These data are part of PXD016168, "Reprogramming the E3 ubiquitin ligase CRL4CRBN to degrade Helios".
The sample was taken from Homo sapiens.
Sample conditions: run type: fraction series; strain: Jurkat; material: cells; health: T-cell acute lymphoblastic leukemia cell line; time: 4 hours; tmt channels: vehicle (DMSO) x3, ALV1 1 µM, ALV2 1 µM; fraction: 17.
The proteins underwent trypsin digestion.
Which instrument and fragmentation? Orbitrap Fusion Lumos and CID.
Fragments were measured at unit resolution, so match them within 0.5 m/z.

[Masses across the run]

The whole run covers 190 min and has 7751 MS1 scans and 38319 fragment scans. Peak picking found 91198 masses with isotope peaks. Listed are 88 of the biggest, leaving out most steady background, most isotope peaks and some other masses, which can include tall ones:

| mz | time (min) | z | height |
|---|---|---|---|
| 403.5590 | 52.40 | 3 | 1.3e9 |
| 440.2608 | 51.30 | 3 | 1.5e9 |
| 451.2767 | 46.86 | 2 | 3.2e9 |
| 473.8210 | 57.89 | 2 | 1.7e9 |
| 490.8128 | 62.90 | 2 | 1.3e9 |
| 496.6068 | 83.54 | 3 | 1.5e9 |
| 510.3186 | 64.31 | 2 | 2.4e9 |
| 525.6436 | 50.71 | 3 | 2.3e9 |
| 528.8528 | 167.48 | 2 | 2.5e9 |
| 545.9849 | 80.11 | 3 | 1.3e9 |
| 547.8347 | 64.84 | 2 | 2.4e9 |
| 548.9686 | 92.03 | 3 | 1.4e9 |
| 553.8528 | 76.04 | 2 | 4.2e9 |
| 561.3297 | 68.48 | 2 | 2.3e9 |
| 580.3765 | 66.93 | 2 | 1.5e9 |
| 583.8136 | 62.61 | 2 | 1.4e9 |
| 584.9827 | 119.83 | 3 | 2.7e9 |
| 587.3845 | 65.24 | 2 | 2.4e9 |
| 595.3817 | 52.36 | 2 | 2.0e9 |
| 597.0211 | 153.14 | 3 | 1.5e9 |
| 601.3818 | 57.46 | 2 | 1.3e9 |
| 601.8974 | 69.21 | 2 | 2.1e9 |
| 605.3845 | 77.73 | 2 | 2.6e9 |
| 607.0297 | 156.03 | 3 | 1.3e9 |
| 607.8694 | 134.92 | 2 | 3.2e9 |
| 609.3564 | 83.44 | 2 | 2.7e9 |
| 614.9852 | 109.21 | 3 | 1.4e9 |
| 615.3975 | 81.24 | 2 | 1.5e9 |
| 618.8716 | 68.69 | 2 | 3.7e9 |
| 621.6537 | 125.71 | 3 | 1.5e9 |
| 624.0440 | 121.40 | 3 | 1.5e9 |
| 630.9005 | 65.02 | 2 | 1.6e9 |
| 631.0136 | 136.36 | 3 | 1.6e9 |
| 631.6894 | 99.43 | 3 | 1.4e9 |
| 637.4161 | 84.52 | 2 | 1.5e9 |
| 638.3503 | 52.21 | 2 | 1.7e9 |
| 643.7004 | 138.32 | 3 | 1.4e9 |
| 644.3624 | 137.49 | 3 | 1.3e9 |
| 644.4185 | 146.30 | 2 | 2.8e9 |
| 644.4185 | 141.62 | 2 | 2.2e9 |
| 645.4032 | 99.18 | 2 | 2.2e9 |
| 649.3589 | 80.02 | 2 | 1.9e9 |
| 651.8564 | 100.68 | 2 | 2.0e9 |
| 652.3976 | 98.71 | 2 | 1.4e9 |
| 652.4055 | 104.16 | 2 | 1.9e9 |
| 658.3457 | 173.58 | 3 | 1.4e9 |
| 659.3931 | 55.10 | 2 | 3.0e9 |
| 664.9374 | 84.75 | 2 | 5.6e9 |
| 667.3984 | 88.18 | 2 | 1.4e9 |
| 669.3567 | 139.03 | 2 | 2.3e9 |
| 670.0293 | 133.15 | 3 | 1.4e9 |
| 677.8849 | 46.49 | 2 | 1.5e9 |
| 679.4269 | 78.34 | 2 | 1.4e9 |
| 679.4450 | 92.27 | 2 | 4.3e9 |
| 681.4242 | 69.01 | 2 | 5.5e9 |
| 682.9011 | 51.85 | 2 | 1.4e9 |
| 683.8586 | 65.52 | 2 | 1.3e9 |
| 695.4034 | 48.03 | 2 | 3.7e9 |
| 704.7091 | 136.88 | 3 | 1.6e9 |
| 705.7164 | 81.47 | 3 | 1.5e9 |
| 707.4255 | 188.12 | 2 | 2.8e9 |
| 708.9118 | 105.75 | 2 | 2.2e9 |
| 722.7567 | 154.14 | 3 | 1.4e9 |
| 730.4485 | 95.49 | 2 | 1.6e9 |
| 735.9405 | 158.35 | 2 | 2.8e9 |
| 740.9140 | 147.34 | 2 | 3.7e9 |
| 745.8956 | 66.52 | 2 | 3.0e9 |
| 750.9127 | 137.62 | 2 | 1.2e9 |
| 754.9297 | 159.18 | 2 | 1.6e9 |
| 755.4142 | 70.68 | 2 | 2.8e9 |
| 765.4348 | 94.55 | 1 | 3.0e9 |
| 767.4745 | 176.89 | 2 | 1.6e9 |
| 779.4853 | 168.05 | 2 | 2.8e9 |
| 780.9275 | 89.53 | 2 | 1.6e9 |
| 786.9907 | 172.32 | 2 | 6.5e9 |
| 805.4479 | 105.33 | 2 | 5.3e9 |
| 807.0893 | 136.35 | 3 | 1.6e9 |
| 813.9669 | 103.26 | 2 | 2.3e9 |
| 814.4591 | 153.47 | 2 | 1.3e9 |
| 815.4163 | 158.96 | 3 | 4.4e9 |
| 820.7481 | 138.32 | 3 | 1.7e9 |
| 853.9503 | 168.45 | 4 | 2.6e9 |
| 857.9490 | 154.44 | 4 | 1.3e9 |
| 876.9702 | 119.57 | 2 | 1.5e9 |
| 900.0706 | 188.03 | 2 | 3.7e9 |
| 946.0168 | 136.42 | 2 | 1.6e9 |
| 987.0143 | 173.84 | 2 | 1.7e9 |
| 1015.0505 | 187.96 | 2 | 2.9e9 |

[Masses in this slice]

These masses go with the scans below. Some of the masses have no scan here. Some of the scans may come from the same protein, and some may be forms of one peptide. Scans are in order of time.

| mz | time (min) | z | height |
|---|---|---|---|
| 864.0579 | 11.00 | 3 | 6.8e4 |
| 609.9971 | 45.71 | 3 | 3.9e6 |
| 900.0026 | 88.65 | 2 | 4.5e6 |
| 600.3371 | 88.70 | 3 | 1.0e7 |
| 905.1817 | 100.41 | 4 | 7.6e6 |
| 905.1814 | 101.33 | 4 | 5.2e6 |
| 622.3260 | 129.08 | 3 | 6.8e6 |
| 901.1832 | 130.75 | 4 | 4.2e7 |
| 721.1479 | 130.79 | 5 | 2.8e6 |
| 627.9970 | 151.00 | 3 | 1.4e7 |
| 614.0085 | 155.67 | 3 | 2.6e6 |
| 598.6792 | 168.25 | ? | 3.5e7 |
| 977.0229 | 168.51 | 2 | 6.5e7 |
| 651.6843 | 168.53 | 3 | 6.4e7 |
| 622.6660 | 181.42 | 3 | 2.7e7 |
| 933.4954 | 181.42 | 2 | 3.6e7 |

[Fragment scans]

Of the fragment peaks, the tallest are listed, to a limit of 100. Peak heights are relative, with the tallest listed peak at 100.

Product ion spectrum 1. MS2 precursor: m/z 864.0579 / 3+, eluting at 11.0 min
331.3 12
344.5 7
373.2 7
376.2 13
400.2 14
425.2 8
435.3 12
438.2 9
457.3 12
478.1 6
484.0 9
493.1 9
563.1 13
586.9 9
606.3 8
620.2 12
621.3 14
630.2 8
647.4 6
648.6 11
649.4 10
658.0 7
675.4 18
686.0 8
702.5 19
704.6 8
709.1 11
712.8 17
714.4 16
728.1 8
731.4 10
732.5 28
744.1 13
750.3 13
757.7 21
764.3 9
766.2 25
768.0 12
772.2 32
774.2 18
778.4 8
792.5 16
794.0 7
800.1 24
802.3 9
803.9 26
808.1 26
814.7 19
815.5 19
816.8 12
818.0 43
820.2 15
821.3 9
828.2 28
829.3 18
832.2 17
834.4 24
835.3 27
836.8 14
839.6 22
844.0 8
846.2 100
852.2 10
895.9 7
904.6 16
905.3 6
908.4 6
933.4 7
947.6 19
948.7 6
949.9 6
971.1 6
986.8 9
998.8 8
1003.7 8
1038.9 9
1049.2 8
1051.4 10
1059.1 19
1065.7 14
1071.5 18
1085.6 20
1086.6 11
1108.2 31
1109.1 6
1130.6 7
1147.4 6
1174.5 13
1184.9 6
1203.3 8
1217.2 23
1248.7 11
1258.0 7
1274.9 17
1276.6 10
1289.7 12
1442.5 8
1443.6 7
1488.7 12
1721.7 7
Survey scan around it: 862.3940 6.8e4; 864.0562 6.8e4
Explained peaks: 331.3 [a1], 376.2 [y1], 435.3 [y6²⁺], 563.1 [y14³⁺], 606.3 [y15³⁺], 658.0 [y11²⁺], 675.4 [y4], 714.4 [y5-H2O], 732.5 [y5], 844.0 [y14²⁺], 904.6 [b6], 908.4 [y15²⁺], 998.8 [y7], 1051.4 [b18²⁺], 1059.1 [y18²⁺], 1085.6 [y8], 1086.6 [y8 iso1], 1108.2 [b19²⁺], 1147.4 [b8], 1276.6 [b9], 1721.7 [b14]
Call: (+229.16)-EDGEDENEEGTASEHGGQNK(+229.16)
P(correct): 0.99
Also possible: none in contention
From: Fanconi anemia group I protein (FANCI, Q9NVI1)

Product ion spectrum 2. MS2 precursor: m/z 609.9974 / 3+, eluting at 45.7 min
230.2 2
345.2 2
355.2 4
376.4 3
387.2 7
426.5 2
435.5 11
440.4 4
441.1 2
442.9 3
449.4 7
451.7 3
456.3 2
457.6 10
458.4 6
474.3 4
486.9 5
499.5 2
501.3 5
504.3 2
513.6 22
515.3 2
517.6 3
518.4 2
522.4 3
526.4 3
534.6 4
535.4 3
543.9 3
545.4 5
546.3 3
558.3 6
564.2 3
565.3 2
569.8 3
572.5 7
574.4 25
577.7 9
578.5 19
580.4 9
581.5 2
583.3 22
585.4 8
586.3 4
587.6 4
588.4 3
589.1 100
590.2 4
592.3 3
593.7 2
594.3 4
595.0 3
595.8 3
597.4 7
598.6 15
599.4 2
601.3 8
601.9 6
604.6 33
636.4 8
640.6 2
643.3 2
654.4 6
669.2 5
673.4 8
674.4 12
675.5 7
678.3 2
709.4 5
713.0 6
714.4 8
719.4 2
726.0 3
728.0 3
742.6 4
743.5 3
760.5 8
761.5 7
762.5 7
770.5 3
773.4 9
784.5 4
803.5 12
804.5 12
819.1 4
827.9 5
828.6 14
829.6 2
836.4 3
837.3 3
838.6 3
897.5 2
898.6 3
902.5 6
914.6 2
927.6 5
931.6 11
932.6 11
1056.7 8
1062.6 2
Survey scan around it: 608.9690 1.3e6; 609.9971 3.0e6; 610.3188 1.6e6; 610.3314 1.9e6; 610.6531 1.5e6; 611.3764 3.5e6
Explained peaks: 345.2 [b1], 387.2 [y3], 456.3 [y4-H2O], 474.3 [y4], 513.6 [b7²⁺], 545.4 [b3], 577.7 [b8²⁺], 578.5 [y10²⁺], 673.4 [b4], 674.4 [y6], 675.5 [y6 iso1], 760.5 [b5], 803.5 [y7], 897.5 [b6], 931.6 [y8]
Call: (+229.16)-DSIQSHQESLSVLR
P(correct): 0.99
Also possible: none in contention
From: Fanconi anemia group I protein (FANCI, Q9NVI1)

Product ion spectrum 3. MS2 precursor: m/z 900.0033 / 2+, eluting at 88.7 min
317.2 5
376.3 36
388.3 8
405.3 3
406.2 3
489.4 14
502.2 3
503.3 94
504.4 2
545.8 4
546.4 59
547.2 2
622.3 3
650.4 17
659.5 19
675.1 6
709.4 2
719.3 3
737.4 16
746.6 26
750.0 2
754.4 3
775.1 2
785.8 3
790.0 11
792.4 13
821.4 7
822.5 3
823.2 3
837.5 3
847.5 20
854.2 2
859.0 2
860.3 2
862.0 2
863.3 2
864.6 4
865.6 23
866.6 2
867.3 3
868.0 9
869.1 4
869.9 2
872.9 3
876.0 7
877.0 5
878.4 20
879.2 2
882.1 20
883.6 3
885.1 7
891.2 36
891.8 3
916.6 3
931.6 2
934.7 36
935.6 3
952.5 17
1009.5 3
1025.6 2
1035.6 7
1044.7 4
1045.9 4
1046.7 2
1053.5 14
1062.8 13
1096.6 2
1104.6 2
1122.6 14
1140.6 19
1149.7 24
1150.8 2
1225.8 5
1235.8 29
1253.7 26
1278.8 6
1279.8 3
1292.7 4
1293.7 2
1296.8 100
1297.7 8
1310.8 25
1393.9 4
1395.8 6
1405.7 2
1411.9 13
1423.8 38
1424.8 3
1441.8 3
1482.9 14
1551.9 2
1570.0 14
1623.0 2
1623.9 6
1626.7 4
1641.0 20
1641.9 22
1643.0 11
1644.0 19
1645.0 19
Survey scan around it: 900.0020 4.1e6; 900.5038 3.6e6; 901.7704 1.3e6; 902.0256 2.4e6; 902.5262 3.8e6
Explained peaks: 317.2 [b1], 376.3 [y1], 388.3 [b2], 489.4 [y2], 503.3 [b3], 504.4 [b3 iso1], 546.4 [y3], 622.3 [a4], 650.4 [b4], 659.5 [y4], 709.4 [a5], 719.3 [b5-H2O], 737.4 [b5], 746.6 [y5], 837.5 [a6], 847.5 [b6-H2O or y6], 865.6 [b6], 866.6 [b6 iso1], 891.2 [precursor-H2O²⁺], 916.6 [y7-H2O], 934.7 [y7], 952.5 [b7], 1035.6 [b8-H2O], 1044.7 [y8-H2O], 1053.5 [b8], 1062.8 [y8], 1122.6 [b9-H2O], 1140.6 [b9], 1149.7 [y9], 1150.8 [y9 iso1], 1235.8 [b10-H2O], 1253.7 [b10], 1278.8 [y10-H2O], 1292.7 [b11-H2O], 1296.8 [y10], 1297.7 [y10 iso1], 1310.8 [b11], 1395.8 [a12], 1405.7 [b12-H2O], 1411.9 [y11], 1423.8 [b12], 1424.8 [b12 iso1], 1482.9 [y12]
Call: (+229.16)-SADFSQSTSIGIK(+229.16)
P(correct): 0.99
Also possible: none in contention
From: Fanconi anemia group I protein (FANCI, Q9NVI1)

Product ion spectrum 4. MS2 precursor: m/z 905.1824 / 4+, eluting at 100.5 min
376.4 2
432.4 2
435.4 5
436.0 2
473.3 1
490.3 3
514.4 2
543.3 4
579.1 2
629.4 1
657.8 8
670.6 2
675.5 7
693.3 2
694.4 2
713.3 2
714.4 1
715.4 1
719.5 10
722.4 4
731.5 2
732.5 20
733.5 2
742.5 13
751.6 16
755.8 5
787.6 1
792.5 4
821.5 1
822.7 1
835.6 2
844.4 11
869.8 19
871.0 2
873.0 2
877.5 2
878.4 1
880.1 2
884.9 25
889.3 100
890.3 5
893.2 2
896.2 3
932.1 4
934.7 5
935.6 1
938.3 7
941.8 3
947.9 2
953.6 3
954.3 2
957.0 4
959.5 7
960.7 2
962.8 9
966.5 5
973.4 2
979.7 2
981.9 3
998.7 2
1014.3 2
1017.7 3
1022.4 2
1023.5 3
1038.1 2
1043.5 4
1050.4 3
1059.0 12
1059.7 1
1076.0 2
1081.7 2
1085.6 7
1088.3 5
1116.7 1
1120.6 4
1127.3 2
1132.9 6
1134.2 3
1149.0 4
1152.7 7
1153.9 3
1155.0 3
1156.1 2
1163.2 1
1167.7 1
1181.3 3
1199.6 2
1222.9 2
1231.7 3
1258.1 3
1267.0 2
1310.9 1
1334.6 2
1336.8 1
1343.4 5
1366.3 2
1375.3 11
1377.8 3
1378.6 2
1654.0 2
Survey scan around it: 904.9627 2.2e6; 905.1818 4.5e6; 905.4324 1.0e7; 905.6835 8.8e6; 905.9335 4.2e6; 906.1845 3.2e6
Against scan 1, this peptide measures about 1027.55 Da heavier. The peaks in common include scan 1's y4, y5, y6²⁺, y7, y8 and y18²⁺.
Explained peaks: 435.4 [y6²⁺], 490.3 [y2], 543.3 [y8²⁺], 675.5 [y4], 732.5 [y5], 733.5 [y5 iso1], 742.5 [b5], 751.6 [b11²⁺], 889.3 [b6], 890.3 [b6 iso1], 962.8 [b24³⁺], 998.7 [y7], 1023.5 [b16²⁺], 1059.0 [y18²⁺], 1085.6 [y8], 1088.3 [b17²⁺], 1152.7 [b18²⁺], 1231.7 [b20²⁺], 1375.3 [b23²⁺]
Call: (+229.16)-GNILDM(+15.99)VLREDGEDENEEGTASEHGGQNK(+229.16)
P(correct): 0.99
Also possible: none in contention
From: Fanconi anemia group I protein (FANCI, Q9NVI1)

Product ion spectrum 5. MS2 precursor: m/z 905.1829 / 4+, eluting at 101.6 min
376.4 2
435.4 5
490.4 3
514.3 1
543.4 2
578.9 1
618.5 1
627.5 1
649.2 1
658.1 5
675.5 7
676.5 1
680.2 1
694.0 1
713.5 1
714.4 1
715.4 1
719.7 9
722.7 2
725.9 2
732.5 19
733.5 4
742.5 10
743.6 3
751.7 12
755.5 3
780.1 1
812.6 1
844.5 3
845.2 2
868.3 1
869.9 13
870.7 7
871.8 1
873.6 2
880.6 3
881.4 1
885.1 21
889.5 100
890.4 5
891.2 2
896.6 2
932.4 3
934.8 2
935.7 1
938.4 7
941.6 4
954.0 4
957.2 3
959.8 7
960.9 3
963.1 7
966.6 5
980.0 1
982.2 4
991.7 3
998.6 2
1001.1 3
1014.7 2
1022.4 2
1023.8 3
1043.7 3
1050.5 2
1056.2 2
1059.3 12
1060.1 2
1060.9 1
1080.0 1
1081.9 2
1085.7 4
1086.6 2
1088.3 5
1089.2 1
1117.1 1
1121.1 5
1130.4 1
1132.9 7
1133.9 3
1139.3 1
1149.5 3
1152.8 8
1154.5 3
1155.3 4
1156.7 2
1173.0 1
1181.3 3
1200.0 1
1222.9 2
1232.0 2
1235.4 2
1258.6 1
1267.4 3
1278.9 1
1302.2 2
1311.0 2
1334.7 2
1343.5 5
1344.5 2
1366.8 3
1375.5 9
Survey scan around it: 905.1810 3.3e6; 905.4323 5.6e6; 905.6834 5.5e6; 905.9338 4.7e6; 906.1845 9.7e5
The same precursor as scan 4. Shared peaks include that scan's b18²⁺, b23²⁺, y2, y4, y5, y6²⁺, y8 and y18²⁺.
Explained peaks: 376.4 [y1], 435.4 [y6²⁺], 490.4 [y2], 675.5 [y4], 676.5 [y4 iso1], 732.5 [y5], 733.5 [y5 iso1], 742.5 [b5], 743.6 [b5 iso1], 751.7 [b11²⁺], 889.5 [b6], 890.4 [b6 iso1], 1059.3 [y18²⁺], 1085.7 [y8], 1086.6 [y8 iso1], 1152.8 [b18²⁺], 1375.5 [b23²⁺]
Call: (+229.16)-GNILDM(+15.99)VLREDGEDENEEGTASEHGGQNK(+229.16)
P(correct): 0.99
Also possible: none in contention
From: Fanconi anemia group I protein (FANCI, Q9NVI1)

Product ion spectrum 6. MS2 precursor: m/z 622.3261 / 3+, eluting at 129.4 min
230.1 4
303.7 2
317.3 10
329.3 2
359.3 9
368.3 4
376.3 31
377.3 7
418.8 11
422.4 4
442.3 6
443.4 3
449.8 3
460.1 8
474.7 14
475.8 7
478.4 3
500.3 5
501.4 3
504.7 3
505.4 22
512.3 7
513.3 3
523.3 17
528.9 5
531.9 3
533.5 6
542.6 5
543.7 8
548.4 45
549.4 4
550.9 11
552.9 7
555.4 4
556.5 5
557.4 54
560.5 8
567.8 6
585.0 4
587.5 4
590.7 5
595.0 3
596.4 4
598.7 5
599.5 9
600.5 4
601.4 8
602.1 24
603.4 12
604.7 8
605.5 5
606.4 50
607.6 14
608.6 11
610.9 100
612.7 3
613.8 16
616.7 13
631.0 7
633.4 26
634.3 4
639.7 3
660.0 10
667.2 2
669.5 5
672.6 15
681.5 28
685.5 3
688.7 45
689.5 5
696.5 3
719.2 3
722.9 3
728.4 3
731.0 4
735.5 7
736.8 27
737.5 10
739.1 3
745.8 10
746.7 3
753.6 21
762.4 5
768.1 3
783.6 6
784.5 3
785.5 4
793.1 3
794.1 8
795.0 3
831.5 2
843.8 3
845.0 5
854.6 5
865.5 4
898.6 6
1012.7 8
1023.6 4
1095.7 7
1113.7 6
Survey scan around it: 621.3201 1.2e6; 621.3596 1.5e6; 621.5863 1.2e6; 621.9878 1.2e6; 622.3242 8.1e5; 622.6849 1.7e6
Explained peaks: nothing assigned
Call: no peptide assigned

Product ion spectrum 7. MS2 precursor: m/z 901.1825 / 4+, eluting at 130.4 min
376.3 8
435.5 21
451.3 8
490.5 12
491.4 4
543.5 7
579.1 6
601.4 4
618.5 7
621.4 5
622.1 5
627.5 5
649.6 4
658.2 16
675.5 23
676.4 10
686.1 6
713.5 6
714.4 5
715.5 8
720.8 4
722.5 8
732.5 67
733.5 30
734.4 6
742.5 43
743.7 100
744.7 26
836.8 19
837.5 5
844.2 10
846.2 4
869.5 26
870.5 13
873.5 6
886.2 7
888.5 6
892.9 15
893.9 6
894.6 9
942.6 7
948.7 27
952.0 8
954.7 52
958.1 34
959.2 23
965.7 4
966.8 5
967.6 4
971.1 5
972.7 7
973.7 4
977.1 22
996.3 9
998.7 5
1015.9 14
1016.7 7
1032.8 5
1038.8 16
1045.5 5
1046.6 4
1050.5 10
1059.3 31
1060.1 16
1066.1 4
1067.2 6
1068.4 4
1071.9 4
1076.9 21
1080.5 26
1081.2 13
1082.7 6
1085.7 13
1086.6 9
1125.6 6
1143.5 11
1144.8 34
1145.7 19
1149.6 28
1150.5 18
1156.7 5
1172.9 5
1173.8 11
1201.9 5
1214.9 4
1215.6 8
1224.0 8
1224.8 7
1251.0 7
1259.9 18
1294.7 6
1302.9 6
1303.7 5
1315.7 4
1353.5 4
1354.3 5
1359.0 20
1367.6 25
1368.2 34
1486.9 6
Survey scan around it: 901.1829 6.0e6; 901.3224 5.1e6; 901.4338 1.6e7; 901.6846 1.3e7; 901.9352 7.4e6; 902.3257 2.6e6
Compared with scan 4, the neutral mass is about 16.00 Da lighter. Shared peaks include that scan's b5, y2, y4, y5, y6²⁺, y7 and y18²⁺. Moved by the same mass, divided by the ion's charge: that scan's b6 to 873.5, b11²⁺ to 743.7, b16²⁺ to 1015.9, b17²⁺ to 1080.5, b18²⁺ to 1144.8.
Explained peaks: 376.3 [y1], 435.5 [y6²⁺], 490.5 [y2], 491.4 [y2 iso1], 601.4 [y3-NH3], 618.5 [y3], 627.5 [b4], 675.5 [y4], 676.4 [y4 iso1], 715.5 [y5-NH3], 722.5 [y12²⁺], 732.5 [y5], 733.5 [y5 iso1], 742.5 [b5], 743.7 [b11²⁺], 836.8 [b13²⁺], 844.2 [y14²⁺], 869.5 [y6], 870.5 [y6 iso1], 873.5 [b6], 972.7 [b7], 973.7 [b7 iso1], 998.7 [y7], 1015.9 [b16²⁺], 1059.3 [y18²⁺], 1080.5 [b17²⁺], 1085.7 [y8 or b8], 1144.8 [b18²⁺], 1156.7 [y9], 1224.8 [b9-NH3], 1315.7 [y22²⁺], 1367.6 [b23²⁺]
Call: (+229.16)-GNILDMVLREDGEDENEEGTASEHGGQNK(+229.16)
P(correct): 0.99
Also possible: none in contention
From: Fanconi anemia group I protein (FANCI, Q9NVI1)

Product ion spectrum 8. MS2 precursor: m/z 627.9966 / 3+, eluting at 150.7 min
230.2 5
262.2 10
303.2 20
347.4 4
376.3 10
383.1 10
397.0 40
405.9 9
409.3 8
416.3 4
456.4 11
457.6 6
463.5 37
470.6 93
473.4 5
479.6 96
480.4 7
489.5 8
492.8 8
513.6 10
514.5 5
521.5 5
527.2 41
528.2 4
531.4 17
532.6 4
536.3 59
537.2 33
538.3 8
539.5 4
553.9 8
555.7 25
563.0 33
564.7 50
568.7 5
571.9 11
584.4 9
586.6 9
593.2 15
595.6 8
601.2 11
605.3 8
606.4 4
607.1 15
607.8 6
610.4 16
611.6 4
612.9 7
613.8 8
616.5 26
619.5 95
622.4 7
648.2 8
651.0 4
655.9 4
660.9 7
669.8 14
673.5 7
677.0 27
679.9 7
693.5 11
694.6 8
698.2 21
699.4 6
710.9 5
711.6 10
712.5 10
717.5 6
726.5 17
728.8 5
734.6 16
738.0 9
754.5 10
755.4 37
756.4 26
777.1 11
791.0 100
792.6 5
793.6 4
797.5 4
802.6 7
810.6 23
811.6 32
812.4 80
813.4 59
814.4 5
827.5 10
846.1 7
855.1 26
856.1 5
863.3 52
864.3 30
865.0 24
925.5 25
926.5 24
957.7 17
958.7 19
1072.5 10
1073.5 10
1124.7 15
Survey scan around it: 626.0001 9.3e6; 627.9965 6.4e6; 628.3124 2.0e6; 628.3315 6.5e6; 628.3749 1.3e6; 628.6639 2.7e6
Explained peaks: 262.2 [y2], 409.3 [y3], 456.4 [b2], 463.5 [y8²⁺], 470.6 [b7-H2O²⁺], 479.6 [b7²⁺], 513.6 [b3], 527.2 [b8-H2O²⁺], 536.3 [b8²⁺], 564.7 [b9²⁺], 586.6 [y10²⁺], 593.2 [b10²⁺], 610.4 [b4], 693.5 [b5-H2O], 698.2 [y5], 699.4 [y5 iso1], 711.6 [b5], 755.4 [y6], 792.6 [b6-H2O], 810.6 [b6], 812.4 [y7], 925.5 [y8], 957.7 [b7], 1072.5 [y9]
Call: (+229.16)-LLGPTVM(+15.99)LGGC(+57.02)EFSR
P(correct): 0.99
Also possible: none in contention
From: Protein KRI1 homolog (KRI1, Q8N9T8)

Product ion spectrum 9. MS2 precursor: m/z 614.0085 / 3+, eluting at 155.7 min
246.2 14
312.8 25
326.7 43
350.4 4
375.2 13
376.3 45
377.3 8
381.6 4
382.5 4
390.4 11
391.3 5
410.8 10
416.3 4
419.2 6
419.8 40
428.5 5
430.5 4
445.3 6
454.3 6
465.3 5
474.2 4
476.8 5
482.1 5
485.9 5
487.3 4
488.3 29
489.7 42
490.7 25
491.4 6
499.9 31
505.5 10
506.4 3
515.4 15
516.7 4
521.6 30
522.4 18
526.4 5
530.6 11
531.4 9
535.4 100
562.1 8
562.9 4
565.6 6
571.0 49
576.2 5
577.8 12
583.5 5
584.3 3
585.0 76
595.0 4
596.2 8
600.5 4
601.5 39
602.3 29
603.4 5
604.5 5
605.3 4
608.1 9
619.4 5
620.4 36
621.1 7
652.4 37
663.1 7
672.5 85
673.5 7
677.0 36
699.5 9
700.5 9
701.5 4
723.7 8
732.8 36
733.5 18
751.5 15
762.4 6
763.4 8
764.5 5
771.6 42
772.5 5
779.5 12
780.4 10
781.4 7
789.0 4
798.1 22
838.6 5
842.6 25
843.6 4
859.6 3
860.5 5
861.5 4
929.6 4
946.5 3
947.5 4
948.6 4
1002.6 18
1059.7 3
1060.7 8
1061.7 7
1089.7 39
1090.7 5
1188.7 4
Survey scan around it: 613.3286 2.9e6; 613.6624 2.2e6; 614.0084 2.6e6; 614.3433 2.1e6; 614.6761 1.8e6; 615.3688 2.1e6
Explained peaks: 246.2 [y2], 326.7 [b3²⁺], 375.2 [y3], 376.3 [b4²⁺], 416.3 [b1], 419.8 [b5²⁺], 488.3 [y4], 499.9 [b6²⁺], 515.4 [b2], 535.4 [b7²⁺], 585.0 [b8²⁺], 595.0 [y11²⁺], 601.5 [y5], 608.1 [precursor-H2O³⁺], 620.4 [b9²⁺], 652.4 [b3], 672.5 [y6], 673.5 [y6 iso1], 677.0 [b10²⁺], 733.5 [b4-H2O or b11²⁺], 751.5 [b4], 771.6 [y7], 772.5 [y7 iso1], 798.1 [b12²⁺], 838.6 [b5], 842.6 [y8], 843.6 [y8 iso1], 1002.6 [y9], 1089.7 [y10], 1090.7 [y10 iso1], 1188.7 [y11]
Call: (+229.16)-WVHVSC(+57.02)AVAILEAR
P(correct): 0.99
Also possible: none in contention
From: Lysine-specific demethylase 4A (KDM4A, O75164)

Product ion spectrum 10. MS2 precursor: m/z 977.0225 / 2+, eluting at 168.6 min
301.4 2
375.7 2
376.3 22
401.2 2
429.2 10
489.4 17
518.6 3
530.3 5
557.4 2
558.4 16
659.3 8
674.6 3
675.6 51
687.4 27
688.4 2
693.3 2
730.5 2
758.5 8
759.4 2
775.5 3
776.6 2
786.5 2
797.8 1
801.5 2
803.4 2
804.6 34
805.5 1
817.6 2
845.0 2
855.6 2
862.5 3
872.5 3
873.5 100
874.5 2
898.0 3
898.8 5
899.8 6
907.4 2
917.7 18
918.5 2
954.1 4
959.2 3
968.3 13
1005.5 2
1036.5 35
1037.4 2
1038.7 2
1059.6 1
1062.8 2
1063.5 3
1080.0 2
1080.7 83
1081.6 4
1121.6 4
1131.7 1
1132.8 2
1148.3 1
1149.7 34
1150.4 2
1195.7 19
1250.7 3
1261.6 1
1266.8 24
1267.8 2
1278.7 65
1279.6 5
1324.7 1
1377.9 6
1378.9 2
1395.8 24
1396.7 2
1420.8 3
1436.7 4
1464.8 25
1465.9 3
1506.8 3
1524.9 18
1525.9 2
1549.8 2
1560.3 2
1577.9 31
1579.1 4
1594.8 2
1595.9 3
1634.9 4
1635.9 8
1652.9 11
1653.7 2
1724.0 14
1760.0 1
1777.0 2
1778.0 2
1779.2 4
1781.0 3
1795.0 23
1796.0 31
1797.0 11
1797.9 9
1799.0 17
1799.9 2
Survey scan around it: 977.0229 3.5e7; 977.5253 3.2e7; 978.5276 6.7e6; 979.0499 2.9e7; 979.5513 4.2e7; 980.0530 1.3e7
Explained peaks: 301.4 [b1], 376.3 [y1], 429.2 [b2], 489.4 [y2], 530.3 [a3], 558.4 [b3], 659.3 [a4], 675.6 [y3], 687.4 [b4], 688.4 [b4 iso1], 758.5 [b5], 759.4 [b5 iso1], 786.5 [y4-H2O], 804.6 [y4], 805.5 [y4 iso1], 855.6 [b6-H2O], 873.5 [b6], 874.5 [b6 iso1], 899.8 [y5-H2O], 917.7 [y5], 918.5 [y5 iso1], 968.3 [precursor-H2O²⁺], 1036.5 [b7], 1037.4 [b7 iso1], 1080.7 [y6], 1081.6 [y6 iso1], 1121.6 [a8], 1131.7 [b8-H2O], 1132.8 [b8-NH3], 1149.7 [b8], 1195.7 [y7], 1250.7 [a9], 1266.8 [y8], 1267.8 [y8 iso1], 1278.7 [b9], 1279.6 [b9 iso1], 1377.9 [y9-H2O], 1395.8 [y9], 1396.7 [y9 iso1], 1436.7 [a10], 1464.8 [b10], 1465.9 [b10 iso1], 1524.9 [y10], 1525.9 [y10 iso1], 1577.9 [b11], 1634.9 [y11-H2O], 1635.9 [y11-NH3], 1652.9 [y11]
Call: (+229.16)-AQEEADYIEWLK(+229.16)
P(correct): 0.99
Also possible: none in contention
From: Protein KRI1 homolog (KRI1, Q8N9T8)

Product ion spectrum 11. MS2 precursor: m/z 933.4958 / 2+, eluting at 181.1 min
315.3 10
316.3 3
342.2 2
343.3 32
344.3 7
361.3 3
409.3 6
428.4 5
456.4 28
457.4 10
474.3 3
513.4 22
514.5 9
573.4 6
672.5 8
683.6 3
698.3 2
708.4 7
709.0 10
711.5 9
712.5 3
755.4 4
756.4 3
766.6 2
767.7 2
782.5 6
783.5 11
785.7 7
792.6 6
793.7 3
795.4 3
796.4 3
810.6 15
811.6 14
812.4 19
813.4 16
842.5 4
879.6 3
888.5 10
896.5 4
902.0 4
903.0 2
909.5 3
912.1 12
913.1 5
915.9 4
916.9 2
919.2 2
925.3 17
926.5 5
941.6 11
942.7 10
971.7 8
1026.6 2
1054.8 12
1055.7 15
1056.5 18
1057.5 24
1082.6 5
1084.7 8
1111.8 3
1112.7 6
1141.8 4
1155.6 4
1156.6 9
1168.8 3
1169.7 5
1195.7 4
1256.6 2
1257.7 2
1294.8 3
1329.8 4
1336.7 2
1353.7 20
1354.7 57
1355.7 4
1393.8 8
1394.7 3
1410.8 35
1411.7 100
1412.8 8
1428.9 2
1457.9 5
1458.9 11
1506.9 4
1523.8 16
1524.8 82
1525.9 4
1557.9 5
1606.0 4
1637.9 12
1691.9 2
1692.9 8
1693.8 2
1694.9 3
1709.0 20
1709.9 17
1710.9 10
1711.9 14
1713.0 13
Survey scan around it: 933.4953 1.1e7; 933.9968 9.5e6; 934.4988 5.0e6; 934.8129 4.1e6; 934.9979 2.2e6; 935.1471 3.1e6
Compared with scan 8, this peptide measures about 15.99 Da lighter. The peaks in common include that scan's b2, b3, b5, b6, y3, y5, y6 and y7. Moved by the same mass: that scan's b7 to 941.6, y9 to 1056.5.
Explained peaks: 315.3 [a1], 343.3 [b1], 409.3 [y3], 428.4 [a2], 456.4 [b2], 457.4 [b2 iso1], 513.4 [b3], 514.5 [b3 iso1], 683.6 [a5], 698.3 [y5], 711.5 [b5], 712.5 [b5 iso1], 755.4 [y6], 782.5 [a6], 792.6 [b6-H2O], 793.7 [b6-H2O iso1], 795.4 [y7-NH3], 810.6 [b6], 812.4 [y7], 941.6 [b7], 1054.8 [b8], 1056.5 [y9], 1111.8 [b9], 1155.6 [y10], 1168.8 [b10], 1256.6 [y11], 1336.7 [y12-NH3], 1353.7 [y12], 1410.8 [y13], 1457.9 [b12], 1506.9 [y14-NH3], 1523.8 [y14], 1691.9 [b14]
Call: (+229.16)-LLGPTVMLGGC(+57.02)EFSR
P(correct): 0.99
Also possible: none in contention
From: Protein KRI1 homolog (KRI1, Q8N9T8)

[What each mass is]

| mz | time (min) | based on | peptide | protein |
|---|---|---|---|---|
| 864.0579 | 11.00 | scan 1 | (+229.16)-EDGEDENEEGTASEHGGQNK(+229.16) | FANCI |
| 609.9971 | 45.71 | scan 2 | (+229.16)-DSIQSHQESLSVLR | FANCI |
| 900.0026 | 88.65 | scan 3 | (+229.16)-SADFSQSTSIGIK(+229.16) | FANCI |
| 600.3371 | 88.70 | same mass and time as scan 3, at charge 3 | (+229.16)-SADFSQSTSIGIK(+229.16) | FANCI |
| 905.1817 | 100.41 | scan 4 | (+229.16)-GNILDM(+15.99)VLREDGEDENEEGTASEHGGQNK(+229.16) | FANCI |
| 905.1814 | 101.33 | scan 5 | (+229.16)-GNILDM(+15.99)VLREDGEDENEEGTASEHGGQNK(+229.16) | FANCI |
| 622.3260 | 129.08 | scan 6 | unlabelled | - |
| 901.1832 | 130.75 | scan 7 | (+229.16)-GNILDMVLREDGEDENEEGTASEHGGQNK(+229.16) | FANCI |
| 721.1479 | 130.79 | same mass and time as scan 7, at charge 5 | (+229.16)-GNILDMVLREDGEDENEEGTASEHGGQNK(+229.16) | FANCI |
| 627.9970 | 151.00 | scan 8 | (+229.16)-LLGPTVM(+15.99)LGGC(+57.02)EFSR | KRI1 |
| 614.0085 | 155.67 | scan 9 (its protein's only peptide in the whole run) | (+229.16)-WVHVSC(+57.02)AVAILEAR | KDM4A (rests on one peptide) |
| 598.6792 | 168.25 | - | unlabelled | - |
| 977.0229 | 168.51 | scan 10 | (+229.16)-AQEEADYIEWLK(+229.16) | KRI1 |
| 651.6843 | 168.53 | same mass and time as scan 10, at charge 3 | (+229.16)-AQEEADYIEWLK(+229.16) | KRI1 |
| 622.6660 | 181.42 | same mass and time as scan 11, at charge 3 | (+229.16)-LLGPTVMLGGC(+57.02)EFSR | KRI1 |
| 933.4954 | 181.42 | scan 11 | (+229.16)-LLGPTVMLGGC(+57.02)EFSR | KRI1 |

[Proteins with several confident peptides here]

- Scans 1, 2, 3, 4, 5 and 7: 4 peptides of Fanconi anemia group I protein (FANCI, Q9NVI1). These scans cover residues 726-738, 820-833 and 1291-1319 of its 1328 residues.
- Scans 8, 10 and 11: 2 peptides of Protein KRI1 homolog (KRI1, Q8N9T8). These scans cover residues 196-207 and 657-671 of its 703 residues.